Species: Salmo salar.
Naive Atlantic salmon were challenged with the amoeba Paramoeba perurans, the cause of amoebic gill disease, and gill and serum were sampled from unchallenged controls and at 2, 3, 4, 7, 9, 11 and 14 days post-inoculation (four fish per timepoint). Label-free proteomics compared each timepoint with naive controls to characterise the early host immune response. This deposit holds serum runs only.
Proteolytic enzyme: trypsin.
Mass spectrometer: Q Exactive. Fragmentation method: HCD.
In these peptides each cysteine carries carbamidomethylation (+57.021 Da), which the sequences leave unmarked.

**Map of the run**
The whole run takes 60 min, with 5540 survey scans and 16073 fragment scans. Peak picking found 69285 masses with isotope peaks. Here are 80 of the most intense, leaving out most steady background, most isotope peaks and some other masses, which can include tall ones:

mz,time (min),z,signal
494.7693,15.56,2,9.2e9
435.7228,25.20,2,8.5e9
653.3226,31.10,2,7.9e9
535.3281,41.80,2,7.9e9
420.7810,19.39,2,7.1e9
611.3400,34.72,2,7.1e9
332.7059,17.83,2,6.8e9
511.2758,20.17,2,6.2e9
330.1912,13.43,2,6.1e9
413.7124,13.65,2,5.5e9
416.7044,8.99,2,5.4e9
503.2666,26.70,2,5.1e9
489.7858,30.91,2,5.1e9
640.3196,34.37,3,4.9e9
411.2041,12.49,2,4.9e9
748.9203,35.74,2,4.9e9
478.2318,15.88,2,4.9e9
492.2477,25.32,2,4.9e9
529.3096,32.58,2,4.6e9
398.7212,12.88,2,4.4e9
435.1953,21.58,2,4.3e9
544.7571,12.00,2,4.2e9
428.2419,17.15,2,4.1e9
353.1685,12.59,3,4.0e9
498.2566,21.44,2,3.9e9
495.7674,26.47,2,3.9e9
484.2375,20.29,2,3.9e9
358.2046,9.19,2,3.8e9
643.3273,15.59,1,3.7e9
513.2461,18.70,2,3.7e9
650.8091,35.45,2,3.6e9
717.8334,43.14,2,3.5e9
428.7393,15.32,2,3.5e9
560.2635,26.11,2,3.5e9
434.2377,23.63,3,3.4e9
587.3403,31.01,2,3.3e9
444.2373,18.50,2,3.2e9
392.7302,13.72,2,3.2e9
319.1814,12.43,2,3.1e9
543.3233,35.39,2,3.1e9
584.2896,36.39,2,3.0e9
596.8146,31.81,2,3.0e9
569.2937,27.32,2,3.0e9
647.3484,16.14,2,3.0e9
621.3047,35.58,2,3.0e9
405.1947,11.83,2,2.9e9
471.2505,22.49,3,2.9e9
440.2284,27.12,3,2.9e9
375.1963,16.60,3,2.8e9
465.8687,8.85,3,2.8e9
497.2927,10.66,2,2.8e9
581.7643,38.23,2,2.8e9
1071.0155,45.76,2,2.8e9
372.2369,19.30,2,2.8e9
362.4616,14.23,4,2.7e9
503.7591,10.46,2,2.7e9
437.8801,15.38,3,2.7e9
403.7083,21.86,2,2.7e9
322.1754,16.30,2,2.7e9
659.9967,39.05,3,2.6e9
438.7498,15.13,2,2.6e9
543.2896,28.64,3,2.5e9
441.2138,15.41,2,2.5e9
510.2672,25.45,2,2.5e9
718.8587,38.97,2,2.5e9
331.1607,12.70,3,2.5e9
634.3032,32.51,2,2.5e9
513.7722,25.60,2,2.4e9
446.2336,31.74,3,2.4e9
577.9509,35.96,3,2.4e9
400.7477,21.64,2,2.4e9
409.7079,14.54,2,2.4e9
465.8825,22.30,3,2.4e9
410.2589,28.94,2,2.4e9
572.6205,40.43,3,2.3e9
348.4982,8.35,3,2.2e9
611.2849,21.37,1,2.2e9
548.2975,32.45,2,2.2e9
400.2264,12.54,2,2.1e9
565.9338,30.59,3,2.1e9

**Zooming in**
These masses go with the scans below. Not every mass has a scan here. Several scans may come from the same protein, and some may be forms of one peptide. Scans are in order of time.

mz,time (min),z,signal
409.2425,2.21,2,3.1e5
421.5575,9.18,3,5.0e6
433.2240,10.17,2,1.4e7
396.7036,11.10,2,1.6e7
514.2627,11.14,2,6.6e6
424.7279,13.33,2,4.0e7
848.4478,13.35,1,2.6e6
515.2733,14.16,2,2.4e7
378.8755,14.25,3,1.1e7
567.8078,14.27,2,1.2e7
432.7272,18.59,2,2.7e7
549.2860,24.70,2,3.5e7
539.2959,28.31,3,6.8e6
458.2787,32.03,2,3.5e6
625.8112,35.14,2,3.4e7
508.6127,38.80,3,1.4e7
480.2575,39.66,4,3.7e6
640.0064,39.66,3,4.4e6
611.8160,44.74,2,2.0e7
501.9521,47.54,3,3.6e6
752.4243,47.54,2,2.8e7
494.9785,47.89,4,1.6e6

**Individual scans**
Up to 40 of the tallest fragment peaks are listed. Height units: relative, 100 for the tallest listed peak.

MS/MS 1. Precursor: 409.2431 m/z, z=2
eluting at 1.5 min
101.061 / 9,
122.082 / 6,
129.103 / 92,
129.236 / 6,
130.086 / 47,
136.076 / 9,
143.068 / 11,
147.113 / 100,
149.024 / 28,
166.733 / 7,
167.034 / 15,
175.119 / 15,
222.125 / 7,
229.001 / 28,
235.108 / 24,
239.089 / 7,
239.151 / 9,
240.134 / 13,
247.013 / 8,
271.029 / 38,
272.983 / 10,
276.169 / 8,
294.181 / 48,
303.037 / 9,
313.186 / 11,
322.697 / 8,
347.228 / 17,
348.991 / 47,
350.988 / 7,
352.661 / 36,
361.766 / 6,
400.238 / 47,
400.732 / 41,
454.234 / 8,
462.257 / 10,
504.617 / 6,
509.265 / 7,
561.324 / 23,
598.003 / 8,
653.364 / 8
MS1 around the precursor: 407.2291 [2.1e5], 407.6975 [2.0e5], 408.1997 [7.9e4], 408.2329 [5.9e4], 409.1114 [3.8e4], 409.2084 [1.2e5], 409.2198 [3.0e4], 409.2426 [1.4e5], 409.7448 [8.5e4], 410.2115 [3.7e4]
Marked peaks: no ion series assigned
Suggested sequence: unknown

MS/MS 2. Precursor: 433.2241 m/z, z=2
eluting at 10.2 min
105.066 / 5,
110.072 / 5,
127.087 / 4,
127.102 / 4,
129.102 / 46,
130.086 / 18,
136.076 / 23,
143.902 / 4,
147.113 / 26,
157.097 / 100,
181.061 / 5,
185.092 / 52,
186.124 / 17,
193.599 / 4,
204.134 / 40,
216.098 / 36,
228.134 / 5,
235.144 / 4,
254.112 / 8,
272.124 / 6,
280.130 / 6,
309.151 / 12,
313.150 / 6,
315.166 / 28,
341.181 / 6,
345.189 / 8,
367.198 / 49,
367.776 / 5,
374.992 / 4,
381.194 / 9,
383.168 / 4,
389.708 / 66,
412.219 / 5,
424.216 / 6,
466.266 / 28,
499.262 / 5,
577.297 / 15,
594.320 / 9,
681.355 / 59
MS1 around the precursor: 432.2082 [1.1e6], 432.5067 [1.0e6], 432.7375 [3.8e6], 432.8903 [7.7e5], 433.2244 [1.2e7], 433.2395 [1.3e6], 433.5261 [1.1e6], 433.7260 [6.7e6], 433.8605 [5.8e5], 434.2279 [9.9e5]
Marked peaks: 129.102 y1-H2O+, 130.086 y1-NH3+, 136.076 Imm-Y, 147.113 y1+, 157.097 a2+, 185.092 b2+, 186.124 y2-H2O+, 204.134 y2+, 216.098 internal SQ, 228.134 internal QV, 254.112 b3-H2O+, 272.124 b3+, 313.150 internal PSQ, 315.166 internal SQV, 341.181 y6++, 367.198 y3+, 381.194 y7-NH3++, 389.708 y7++, 412.219 internal PSQV, 424.216 p-H2O++, 466.266 y4+, 577.297 y5-NH3+, 594.320 y5+, 681.355 y6+
Suggested sequence: SPSQVYGK [0.99]
Source protein: Apolipoprotein B-100 (apoba, A0A1S3SQ44)

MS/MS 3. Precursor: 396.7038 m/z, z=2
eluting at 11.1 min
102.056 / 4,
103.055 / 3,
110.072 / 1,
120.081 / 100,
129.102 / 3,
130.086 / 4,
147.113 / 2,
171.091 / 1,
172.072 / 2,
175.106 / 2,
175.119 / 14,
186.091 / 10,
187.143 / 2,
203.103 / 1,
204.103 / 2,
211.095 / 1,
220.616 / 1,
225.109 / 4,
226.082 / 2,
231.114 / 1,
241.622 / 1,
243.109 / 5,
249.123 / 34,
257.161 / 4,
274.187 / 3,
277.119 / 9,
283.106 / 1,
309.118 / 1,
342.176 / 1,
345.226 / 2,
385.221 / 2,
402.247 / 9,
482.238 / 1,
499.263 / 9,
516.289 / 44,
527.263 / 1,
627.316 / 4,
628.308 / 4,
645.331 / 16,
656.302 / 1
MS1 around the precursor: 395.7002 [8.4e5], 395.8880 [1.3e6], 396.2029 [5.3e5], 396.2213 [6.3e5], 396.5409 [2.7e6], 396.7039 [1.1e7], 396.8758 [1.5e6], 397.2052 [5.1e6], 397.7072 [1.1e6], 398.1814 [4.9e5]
Marked peaks: 102.056 Imm-E, 120.081 Imm-F, 172.072 internal NG, 175.119 y1+, 243.109 internal NGA, 249.123 a2+, 257.161 y2-NH3+, 274.187 y2+, 277.119 b2+, 342.176 internal NGAV, 345.226 y3+, 385.221 y4-NH3+, 402.247 y4+, 499.263 y5-NH3+, 516.289 y5+, 627.316 y6-H2O+, 628.308 y6-NH3+, 645.331 y6+
Suggested sequence: FENGAVR [0.99]
Source protein: Apolipoprotein B-100 (apoba, A0A1S3SQ44)

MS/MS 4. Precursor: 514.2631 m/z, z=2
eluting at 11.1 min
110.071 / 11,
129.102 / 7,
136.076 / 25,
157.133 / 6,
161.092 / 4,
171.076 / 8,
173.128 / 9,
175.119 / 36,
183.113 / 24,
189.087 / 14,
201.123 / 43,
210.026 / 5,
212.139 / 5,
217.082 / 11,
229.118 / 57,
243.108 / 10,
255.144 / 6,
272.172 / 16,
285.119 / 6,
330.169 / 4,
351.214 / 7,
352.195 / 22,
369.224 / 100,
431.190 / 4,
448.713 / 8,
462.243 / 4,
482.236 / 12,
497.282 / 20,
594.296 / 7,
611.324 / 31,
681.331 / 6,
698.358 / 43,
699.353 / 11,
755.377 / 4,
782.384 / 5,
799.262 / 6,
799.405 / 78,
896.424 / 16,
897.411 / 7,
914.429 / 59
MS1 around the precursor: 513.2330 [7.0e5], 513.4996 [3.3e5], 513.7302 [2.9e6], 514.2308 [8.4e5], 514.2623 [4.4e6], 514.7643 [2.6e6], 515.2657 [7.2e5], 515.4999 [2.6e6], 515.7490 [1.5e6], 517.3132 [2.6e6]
Marked peaks: 161.092 internal TS-CO, 171.076 internal TS-H2O, 175.119 y1+, 189.087 internal TS, 201.123 a2+, 217.082 internal DT, 229.118 b2+, 243.108 internal NQ, 255.144 y2-NH3+, 272.172 y2+, 330.169 b3+, 351.214 y3-H2O+, 352.195 y3-NH3+, 369.224 y3+, 431.190 internal TSNQ, 448.713 y8-H2O++, 497.282 y4+, 594.296 y5-NH3+, 611.324 y5+, 681.331 y6-NH3+, 698.358 y6+, 782.384 y7-NH3+, 799.405 y7+, 896.424 y8-H2O+, 897.411 y8-NH3+, 914.429 y8+
Suggested sequence: IDTSNQPPR [0.99]
Source protein: Apolipoprotein B-100 (apoba, A0A1S3SQ44)

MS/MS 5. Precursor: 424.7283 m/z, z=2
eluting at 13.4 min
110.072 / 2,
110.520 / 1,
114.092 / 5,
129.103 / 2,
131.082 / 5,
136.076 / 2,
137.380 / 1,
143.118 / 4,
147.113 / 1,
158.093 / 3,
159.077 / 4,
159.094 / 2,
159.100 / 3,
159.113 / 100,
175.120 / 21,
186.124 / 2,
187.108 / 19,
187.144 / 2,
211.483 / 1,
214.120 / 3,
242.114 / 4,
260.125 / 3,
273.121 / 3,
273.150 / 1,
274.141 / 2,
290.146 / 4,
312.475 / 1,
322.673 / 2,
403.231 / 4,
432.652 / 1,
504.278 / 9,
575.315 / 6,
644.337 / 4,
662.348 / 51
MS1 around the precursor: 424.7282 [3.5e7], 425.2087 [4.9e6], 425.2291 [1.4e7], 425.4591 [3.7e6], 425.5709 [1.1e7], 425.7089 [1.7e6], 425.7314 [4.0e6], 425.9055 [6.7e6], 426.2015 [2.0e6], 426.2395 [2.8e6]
Marked peaks: 131.082 internal SA-CO, 158.093 y1-NH3+, 159.077 internal SA, 159.113 a2+, 175.120 y1+, 187.108 b2+, 242.114 internal SAT-H2O, 260.125 internal SAT, 273.121 y2-NH3+, 274.141 b3+, 290.146 y2+, 322.673 y6-H2O++, 403.231 y3+, 504.278 y4+, 575.315 y5+, 644.337 y6-H2O+, 662.348 y6+
Suggested sequence: SVSATIDR [0.99]
Source protein: Apolipoprotein B-100 (apoba, A0A1S3SQ44)

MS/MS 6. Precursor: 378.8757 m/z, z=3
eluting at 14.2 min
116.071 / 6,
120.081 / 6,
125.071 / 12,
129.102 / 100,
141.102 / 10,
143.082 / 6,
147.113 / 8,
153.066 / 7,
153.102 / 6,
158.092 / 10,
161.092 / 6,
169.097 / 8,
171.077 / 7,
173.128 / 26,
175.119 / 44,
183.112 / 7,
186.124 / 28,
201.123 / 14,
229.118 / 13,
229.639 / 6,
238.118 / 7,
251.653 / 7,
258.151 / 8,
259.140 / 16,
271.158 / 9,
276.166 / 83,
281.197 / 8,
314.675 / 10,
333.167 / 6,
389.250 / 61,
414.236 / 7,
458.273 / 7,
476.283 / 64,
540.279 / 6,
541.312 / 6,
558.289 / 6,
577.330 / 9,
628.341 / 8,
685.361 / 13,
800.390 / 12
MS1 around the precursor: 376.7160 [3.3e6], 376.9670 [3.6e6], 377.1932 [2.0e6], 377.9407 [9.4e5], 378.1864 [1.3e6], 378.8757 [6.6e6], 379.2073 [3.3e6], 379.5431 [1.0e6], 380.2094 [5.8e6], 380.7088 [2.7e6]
Marked peaks: 141.102 b3-H2O++, 158.092 y1-NH3+, 169.097 b2-NH3+, 173.128 internal SL-CO, 175.119 y1+, 183.112 internal SL-H2O, 186.124 b2+, 201.123 internal SL, 229.118 internal LD, 229.639 y4-H2O++, 259.140 y2-NH3+, 276.166 y2+, 281.197 b3-H2O+, 389.250 y3+, 414.236 b4+, 458.273 y4-H2O+, 476.283 y4+, 540.279 b6-H2O+, 558.289 b6+, 577.330 y5+
Suggested sequence: GKLDGSTSLTR [0.99]
Source protein: Apolipoprotein B-100 (apoba, A0A1S3SQ44)

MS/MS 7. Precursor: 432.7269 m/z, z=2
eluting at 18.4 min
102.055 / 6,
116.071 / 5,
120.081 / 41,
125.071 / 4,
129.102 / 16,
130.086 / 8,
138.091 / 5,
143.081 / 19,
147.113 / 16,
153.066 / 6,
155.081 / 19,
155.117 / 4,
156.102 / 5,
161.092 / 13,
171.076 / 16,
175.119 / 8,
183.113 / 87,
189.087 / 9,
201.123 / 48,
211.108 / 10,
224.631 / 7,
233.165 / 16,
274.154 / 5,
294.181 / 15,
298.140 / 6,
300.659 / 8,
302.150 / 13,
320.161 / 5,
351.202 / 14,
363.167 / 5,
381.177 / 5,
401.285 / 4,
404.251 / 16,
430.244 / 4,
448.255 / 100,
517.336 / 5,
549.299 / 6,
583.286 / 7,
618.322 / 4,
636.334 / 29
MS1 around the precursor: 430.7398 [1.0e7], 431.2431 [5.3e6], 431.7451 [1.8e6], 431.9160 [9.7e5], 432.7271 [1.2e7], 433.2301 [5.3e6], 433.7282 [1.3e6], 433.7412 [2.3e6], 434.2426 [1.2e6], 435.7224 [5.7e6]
Marked peaks: 102.055 a1+, 120.081 Imm-F, 129.102 y1-H2O+, 130.086 y1-NH3+, 147.113 y1+, 155.081 internal PG, 161.092 internal ST-CO, 171.076 internal ST-H2O, 189.087 internal ST, 201.123 a2+, 211.108 b2-H2O+, 224.631 y4++, 294.181 y2+, 298.140 b3-H2O+, 302.150 internal PGF, 351.202 y3+, 430.244 y4-H2O+, 448.255 y4+, 549.299 y5+, 618.322 y6-H2O+, 636.334 y6+
Suggested sequence: EVSTPGFK [0.99]
Source protein: Apolipoprotein B-100 (apoba, A0A1S3SQ44)

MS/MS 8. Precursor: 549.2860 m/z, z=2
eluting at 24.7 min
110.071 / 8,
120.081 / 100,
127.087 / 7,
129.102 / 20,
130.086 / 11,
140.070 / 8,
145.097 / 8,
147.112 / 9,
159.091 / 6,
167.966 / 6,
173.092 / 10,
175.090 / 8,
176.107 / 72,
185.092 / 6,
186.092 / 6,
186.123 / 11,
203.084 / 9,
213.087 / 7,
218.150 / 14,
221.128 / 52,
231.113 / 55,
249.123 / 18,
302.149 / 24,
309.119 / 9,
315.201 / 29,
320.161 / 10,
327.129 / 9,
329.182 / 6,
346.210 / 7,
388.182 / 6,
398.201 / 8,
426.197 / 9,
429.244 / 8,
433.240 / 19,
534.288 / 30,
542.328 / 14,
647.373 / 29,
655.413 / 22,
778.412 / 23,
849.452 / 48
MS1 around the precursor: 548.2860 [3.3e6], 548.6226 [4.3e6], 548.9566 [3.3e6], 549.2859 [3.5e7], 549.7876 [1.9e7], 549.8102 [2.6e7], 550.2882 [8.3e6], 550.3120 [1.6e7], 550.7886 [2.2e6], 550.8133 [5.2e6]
Marked peaks: 120.081 Imm-F, 129.102 y1-H2O+, 130.086 y1-NH3+, 145.097 internal TA-CO, 147.112 y1+, 173.092 internal TA, 175.090 internal AM-CO, 203.084 internal AM, 218.150 y2+, 221.128 a2+, 231.113 b2-H2O+, 249.123 b2+, 302.149 b3-H2O+, 320.161 b3+, 329.182 y3-NH3+, 346.210 y3+, 388.182 internal TSQA, 433.240 y4+, 534.288 y5+, 647.373 y6+, 778.412 y7+, 849.452 y8+
Suggested sequence: FTAMLTSQAK [0.99]
Source protein: Apolipoprotein B-100 (apoba, A0A1S3SQ44)
Probably mixed in: ETNVLLNPAK, 2+, precursor 549.81. Ions: 315.201 y3+, 429.244 y4+, 542.328 y5+, 655.413 y6+

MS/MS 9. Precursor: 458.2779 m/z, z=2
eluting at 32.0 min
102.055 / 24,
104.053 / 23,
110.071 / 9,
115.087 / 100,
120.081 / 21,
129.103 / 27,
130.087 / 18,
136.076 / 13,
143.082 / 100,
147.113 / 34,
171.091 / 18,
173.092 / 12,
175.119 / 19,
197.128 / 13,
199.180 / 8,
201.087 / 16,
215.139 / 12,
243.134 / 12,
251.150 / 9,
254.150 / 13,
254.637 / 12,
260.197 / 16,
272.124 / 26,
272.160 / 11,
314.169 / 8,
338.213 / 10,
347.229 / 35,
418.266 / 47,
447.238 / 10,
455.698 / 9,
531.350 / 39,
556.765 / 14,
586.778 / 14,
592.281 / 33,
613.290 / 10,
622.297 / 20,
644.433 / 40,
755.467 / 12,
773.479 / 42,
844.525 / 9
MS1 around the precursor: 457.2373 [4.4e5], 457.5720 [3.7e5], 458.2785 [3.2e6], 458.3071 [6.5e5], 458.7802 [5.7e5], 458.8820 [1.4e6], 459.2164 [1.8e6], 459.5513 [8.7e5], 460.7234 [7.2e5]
Marked peaks: 102.055 Imm-E, 115.087 a2+, 129.103 y1-H2O+, 130.087 y1-NH3+, 143.082 b2+, 147.113 y1+, 173.092 internal AE-CO, 201.087 internal AE, 215.139 internal EL-CO, 243.134 internal EL, 254.150 internal LAS-H2O, 260.197 y2+, 272.124 b3+, 272.160 internal LAS, 314.169 internal AEL, 347.229 y3+, 418.266 y4+, 531.350 y5+, 644.433 y6+, 755.467 y7-H2O+, 773.479 y7+
Suggested sequence: AAELLASLK [0.99]
Source protein: Apolipoprotein B-100 (apoba, A0A1S3SQ44)

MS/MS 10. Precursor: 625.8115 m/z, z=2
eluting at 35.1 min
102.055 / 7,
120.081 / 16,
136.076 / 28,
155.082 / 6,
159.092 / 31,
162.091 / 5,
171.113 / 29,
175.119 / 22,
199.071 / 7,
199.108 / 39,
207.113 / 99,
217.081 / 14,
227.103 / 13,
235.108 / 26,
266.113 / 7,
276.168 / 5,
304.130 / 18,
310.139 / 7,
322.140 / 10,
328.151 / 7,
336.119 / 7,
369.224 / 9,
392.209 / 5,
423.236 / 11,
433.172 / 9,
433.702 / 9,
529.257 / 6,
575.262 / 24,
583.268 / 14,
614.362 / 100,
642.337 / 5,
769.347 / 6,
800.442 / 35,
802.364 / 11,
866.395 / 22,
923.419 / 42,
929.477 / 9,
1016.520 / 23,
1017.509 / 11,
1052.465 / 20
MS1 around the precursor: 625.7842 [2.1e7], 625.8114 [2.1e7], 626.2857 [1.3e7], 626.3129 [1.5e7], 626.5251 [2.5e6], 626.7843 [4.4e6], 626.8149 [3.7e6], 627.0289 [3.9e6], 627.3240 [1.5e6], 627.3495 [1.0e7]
Marked peaks: 102.055 Imm-E, 120.081 Imm-F, 159.092 Imm-W, 175.119 y1+, 199.071 internal SE-H2O, 207.113 a2+, 217.081 internal SE, 235.108 b2+, 304.130 b3-H2O+, 322.140 b3+, 392.209 y6-NH3++, 433.172 b4-H2O+, 614.362 y5+, 800.442 y6+, 929.477 y7+, 1016.520 y8+
Suggested sequence: SFSEWPTQIR [0.99]
Source protein: Apolipoprotein B-100 (apoba, A0A1S3SQ44)
Probably mixed in: TPEGPWCFTR, 2+, precursor 625.78. Ions: 199.108 b2+, 276.168 y2+, 328.151 b3+, 423.236 y3+, 583.268 y4+, 769.347 y5+, 866.395 y6+, 923.419 y7+, 1052.465 y8+

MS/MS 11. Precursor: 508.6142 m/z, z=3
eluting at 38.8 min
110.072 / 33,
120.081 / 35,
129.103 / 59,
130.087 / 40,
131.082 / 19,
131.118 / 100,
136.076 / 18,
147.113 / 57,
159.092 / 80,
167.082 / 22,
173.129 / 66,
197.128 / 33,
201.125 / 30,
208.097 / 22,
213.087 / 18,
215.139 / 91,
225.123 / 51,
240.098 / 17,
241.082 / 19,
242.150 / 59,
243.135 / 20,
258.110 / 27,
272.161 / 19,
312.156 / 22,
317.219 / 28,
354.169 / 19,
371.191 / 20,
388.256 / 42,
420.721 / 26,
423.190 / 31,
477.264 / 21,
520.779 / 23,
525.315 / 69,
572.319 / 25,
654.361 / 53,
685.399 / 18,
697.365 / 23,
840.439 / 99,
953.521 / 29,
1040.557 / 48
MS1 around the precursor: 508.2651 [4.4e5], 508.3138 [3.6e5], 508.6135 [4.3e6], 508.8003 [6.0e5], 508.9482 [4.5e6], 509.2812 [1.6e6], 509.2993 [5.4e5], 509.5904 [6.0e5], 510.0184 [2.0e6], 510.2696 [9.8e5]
Marked peaks: 110.072 Imm-H, 129.103 y1-H2O+, 130.087 y1-NH3+, 147.113 y1+, 159.092 Imm-W, 173.129 internal LS-CO, 201.125 internal LS, 215.139 internal EL-CO, 225.123 b2-NH3+, 240.098 internal QE-H2O, 242.150 b2+, 243.135 internal EL, 258.110 internal QE, 317.219 y3+, 354.169 b3-NH3+, 371.191 b3+, 388.256 y4+, 420.721 y7++, 477.264 y8++, 520.779 y9++, 525.315 y5+, 654.361 y6+, 697.365 y12-NH3++, 840.439 y7+, 953.521 y8+, 1040.557 y9+
Suggested sequence: IQELSLWEHAGLK [0.99]
Source protein: Apolipoprotein B-100 (apoba, A0A1S3SQ44)

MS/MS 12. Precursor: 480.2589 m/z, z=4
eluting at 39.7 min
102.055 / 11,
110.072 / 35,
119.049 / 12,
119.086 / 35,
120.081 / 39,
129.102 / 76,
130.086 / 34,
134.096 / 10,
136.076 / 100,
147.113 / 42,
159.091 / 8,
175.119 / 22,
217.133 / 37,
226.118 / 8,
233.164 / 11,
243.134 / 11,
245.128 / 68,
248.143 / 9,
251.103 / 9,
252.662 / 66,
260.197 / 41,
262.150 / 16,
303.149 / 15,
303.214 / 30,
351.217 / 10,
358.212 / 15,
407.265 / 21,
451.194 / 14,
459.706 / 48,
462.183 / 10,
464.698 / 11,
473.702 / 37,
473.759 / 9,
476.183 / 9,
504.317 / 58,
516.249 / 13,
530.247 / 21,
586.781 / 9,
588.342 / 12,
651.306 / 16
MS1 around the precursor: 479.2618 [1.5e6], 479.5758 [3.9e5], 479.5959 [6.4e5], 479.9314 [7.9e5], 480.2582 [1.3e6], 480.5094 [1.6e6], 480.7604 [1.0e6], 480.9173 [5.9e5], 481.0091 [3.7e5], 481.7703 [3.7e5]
Marked peaks: 102.055 Imm-E, 110.072 Imm-H, 120.081 Imm-F, 129.102 y1-H2O+, 130.086 y1-NH3+, 136.076 Imm-Y, 147.113 y1+, 217.133 internal PF-CO, 243.134 internal IE, 245.128 internal PF, 251.103 a2+, 252.662 y4++, 260.197 y2+, 358.212 internal LPF, 407.265 y3+, 464.698 b8-H2O++, 473.702 b8++, 504.317 y4+, 530.247 b9++, 586.781 b10++, 651.306 b11++
Suggested sequence: YDKNSNSHIIELPFIK [0.99]
Source protein: Apolipoprotein B-100 (apoba, A0A1S3SQ44)

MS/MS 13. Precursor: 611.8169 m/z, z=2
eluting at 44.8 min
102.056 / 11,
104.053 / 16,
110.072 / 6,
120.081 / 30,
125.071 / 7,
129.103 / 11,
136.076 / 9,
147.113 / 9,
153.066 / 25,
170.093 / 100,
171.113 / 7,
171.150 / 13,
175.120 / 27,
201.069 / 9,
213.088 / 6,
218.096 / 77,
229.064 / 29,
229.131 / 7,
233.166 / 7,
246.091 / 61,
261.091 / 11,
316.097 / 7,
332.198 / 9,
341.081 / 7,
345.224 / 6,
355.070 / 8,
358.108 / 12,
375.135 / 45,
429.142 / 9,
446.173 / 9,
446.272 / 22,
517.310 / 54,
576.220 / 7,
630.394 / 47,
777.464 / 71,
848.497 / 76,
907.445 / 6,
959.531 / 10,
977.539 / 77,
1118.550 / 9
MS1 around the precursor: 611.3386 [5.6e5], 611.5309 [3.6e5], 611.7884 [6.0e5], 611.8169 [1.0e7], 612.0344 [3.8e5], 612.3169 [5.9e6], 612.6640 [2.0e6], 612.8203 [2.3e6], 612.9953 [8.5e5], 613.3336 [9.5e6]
Marked peaks: 102.056 Imm-E, 104.053 Imm-M, 120.081 Imm-F, 171.113 internal VA, 175.120 y1+, 218.096 a2+, 229.064 b2-NH3+, 229.131 y2-NH3+, 246.091 b2+, 261.091 internal ME, 332.198 internal AFL, 345.224 y3+, 358.108 b3-NH3+, 375.135 b3+, 429.142 b4-NH3+, 446.173 b4+, 446.272 y4+, 517.310 y5+, 576.220 b5-NH3+, 630.394 y6+, 777.464 y7+, 848.497 y8+, 959.531 y9-H2O+, 977.539 y9+
Suggested sequence: NMEAFLATVAR [0.99]
Source protein: Apolipoprotein B-100 (apoba, A0A1S3SQ44)

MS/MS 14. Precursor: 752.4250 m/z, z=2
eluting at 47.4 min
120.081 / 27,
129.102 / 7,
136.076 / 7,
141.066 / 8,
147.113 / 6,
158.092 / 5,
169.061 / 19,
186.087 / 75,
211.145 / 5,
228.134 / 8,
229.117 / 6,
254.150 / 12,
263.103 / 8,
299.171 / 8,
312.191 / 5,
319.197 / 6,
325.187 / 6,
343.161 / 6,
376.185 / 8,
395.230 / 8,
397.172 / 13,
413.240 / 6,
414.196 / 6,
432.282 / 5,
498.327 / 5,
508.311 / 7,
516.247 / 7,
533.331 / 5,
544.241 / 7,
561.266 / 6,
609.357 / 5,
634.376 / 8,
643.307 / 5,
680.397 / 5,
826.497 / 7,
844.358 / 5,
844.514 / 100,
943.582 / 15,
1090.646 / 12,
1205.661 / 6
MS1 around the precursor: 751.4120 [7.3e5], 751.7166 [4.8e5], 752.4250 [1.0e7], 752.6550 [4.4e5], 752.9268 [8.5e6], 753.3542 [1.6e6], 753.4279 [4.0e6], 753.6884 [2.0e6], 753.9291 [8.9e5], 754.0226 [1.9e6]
Marked peaks: 120.081 Imm-F, 129.102 y1-H2O+, 147.113 y1+, 158.092 a2+, 169.061 b2-NH3+, 186.087 b2+, 211.145 internal PL, 228.134 internal NL, 229.117 internal LD, 263.103 internal DF, 299.171 b3+, 312.191 internal PLT, 319.197 y3+, 343.161 internal NLD, 376.185 internal LDF, 397.172 b4-NH3+, 413.240 internal PLTT, 414.196 b4+, 432.282 y4+, 533.331 y5+, 544.241 b5-NH3+, 561.266 b5+, 634.376 y6+, 643.307 b6-NH3+, 826.497 y8-H2O+, 844.514 y8+, 943.582 y9+, 1090.646 y10+
Suggested sequence: ANLDFVPLTTLTAK [0.99]
Source protein: Apolipoprotein B-100 (apoba, A0A1S3SQ44)

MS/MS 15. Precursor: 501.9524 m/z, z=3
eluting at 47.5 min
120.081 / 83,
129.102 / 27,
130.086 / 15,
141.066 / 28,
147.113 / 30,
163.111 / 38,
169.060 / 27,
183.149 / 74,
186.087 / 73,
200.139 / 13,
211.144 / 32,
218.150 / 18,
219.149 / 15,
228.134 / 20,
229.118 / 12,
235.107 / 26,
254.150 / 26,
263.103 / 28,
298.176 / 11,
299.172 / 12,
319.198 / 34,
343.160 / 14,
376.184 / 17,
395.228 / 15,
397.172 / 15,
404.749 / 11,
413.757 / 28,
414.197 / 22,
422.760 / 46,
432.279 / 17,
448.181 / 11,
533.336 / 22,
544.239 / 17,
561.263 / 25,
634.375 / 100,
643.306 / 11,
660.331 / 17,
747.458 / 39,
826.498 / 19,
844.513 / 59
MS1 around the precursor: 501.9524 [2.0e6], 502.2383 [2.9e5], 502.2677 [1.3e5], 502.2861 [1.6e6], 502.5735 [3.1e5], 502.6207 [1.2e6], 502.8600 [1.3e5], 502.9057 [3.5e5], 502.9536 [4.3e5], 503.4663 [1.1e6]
The same neutral mass as scan 14, in a different charge state and at about the same time. The peaks in common include that scan's b4+, b5+, y1+, y3+, y4+, y5+, y6+ and y8+.
Marked peaks: 120.081 Imm-F, 129.102 y1-H2O+, 130.086 y1-NH3+, 147.113 y1+, 169.060 b2-NH3+, 183.149 internal PL-CO, 186.087 b2+, 200.139 y2-H2O+, 211.144 internal PL, 218.150 y2+, 228.134 internal NL, 229.118 internal LD, 235.107 internal DF-CO, 263.103 internal DF, 299.172 b3+, 319.198 y3+, 343.160 internal NLD, 376.184 internal LDF, 397.172 b4-NH3+, 413.757 y8-H2O++, 414.197 b4+, 422.760 y8++, 432.279 y4+, 533.336 y5+, 544.239 b5-NH3+, 561.263 b5+, 634.375 y6+, 643.306 b6-NH3+, 660.331 b6+, 747.458 y7+, 826.498 y8-H2O+, 844.513 y8+
Suggested sequence: ANLDFVPLTTLTAK [0.99]
Source protein: Apolipoprotein B-100 (apoba, A0A1S3SQ44)

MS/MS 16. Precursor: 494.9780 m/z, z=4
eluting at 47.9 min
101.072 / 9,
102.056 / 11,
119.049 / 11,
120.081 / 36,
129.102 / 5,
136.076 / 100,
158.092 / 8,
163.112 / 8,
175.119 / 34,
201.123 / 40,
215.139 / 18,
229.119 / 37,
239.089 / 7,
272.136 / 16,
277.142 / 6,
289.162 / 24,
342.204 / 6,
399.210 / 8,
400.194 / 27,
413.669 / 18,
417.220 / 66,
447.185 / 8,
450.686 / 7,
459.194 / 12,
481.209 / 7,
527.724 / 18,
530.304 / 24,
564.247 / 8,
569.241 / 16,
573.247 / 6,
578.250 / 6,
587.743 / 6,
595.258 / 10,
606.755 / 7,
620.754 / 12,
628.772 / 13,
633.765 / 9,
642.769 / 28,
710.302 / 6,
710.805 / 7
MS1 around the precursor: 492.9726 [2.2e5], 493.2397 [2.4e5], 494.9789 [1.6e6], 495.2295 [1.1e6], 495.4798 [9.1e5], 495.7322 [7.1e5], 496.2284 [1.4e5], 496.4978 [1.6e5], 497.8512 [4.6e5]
Marked peaks: 101.072 Imm-Q, 102.056 Imm-E, 120.081 Imm-F, 136.076 Imm-Y, 158.092 y1-NH3+, 175.119 y1+, 201.123 a2+, 229.119 b2+, 272.136 y2-NH3+, 289.162 y2+, 342.204 b3+, 399.210 y3-H2O+, 400.194 y3-NH3+, 417.220 y3+, 447.185 internal PSFD, 530.304 y4+, 595.258 y9++
Suggested sequence: VEIPSFDIDTEYLQNR, carrying a calcium ion in place of two protons (+37.947 Da) at an undetermined site [0.40]
Source protein: Apolipoprotein B-100 (apoba, A0A1S3SQ44), if the peptide is right

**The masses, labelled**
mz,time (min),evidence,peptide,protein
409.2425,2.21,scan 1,unlabelled,-
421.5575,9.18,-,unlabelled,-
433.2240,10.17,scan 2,SPSQVYGK,apoba
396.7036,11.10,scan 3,FENGAVR,apoba
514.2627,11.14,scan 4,IDTSNQPPR,apoba
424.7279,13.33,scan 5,SVSATIDR,apoba
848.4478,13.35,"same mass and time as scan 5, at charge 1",SVSATIDR,apoba
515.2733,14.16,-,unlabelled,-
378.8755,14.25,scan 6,GKLDGSTSLTR,apoba
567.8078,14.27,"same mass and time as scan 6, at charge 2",GKLDGSTSLTR,apoba
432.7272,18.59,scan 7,EVSTPGFK,apoba
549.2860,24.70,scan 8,FTAMLTSQAK,apoba
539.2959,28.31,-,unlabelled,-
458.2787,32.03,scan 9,AAELLASLK,apoba
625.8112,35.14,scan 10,SFSEWPTQIR,apoba
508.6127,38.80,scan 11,IQELSLWEHAGLK,apoba
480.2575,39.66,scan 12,YDKNSNSHIIELPFIK,apoba
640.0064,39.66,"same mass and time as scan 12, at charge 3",YDKNSNSHIIELPFIK,apoba
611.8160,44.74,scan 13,NMEAFLATVAR,apoba
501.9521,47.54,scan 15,ANLDFVPLTTLTAK,apoba
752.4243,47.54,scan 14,ANLDFVPLTTLTAK,apoba
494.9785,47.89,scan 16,VEIPSFDIDTEYLQNR with a calcium ion in place of two protons (+37.947 Da) (unlocalised) (only a guess),"apoba, if the peptide is right"

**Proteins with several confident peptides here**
- Scans 2, 3, 4, 5, 6, 7, 8, 9, 10, 11, 12, 13, 14 and 15: 13 peptides of Apolipoprotein B-100 (apoba, A0A1S3SQ44). These scans cover residues 2005-2020, 2721-2730, 3079-3091, 3166-3174, 3207-3214, 3310-3320, 3351-3361, 3523-3536, 3903-3909, 3993-4000, 4159-4166, 4250-4258 and 4359-4368 of its 4369 residues. Scan 16 may belong here too.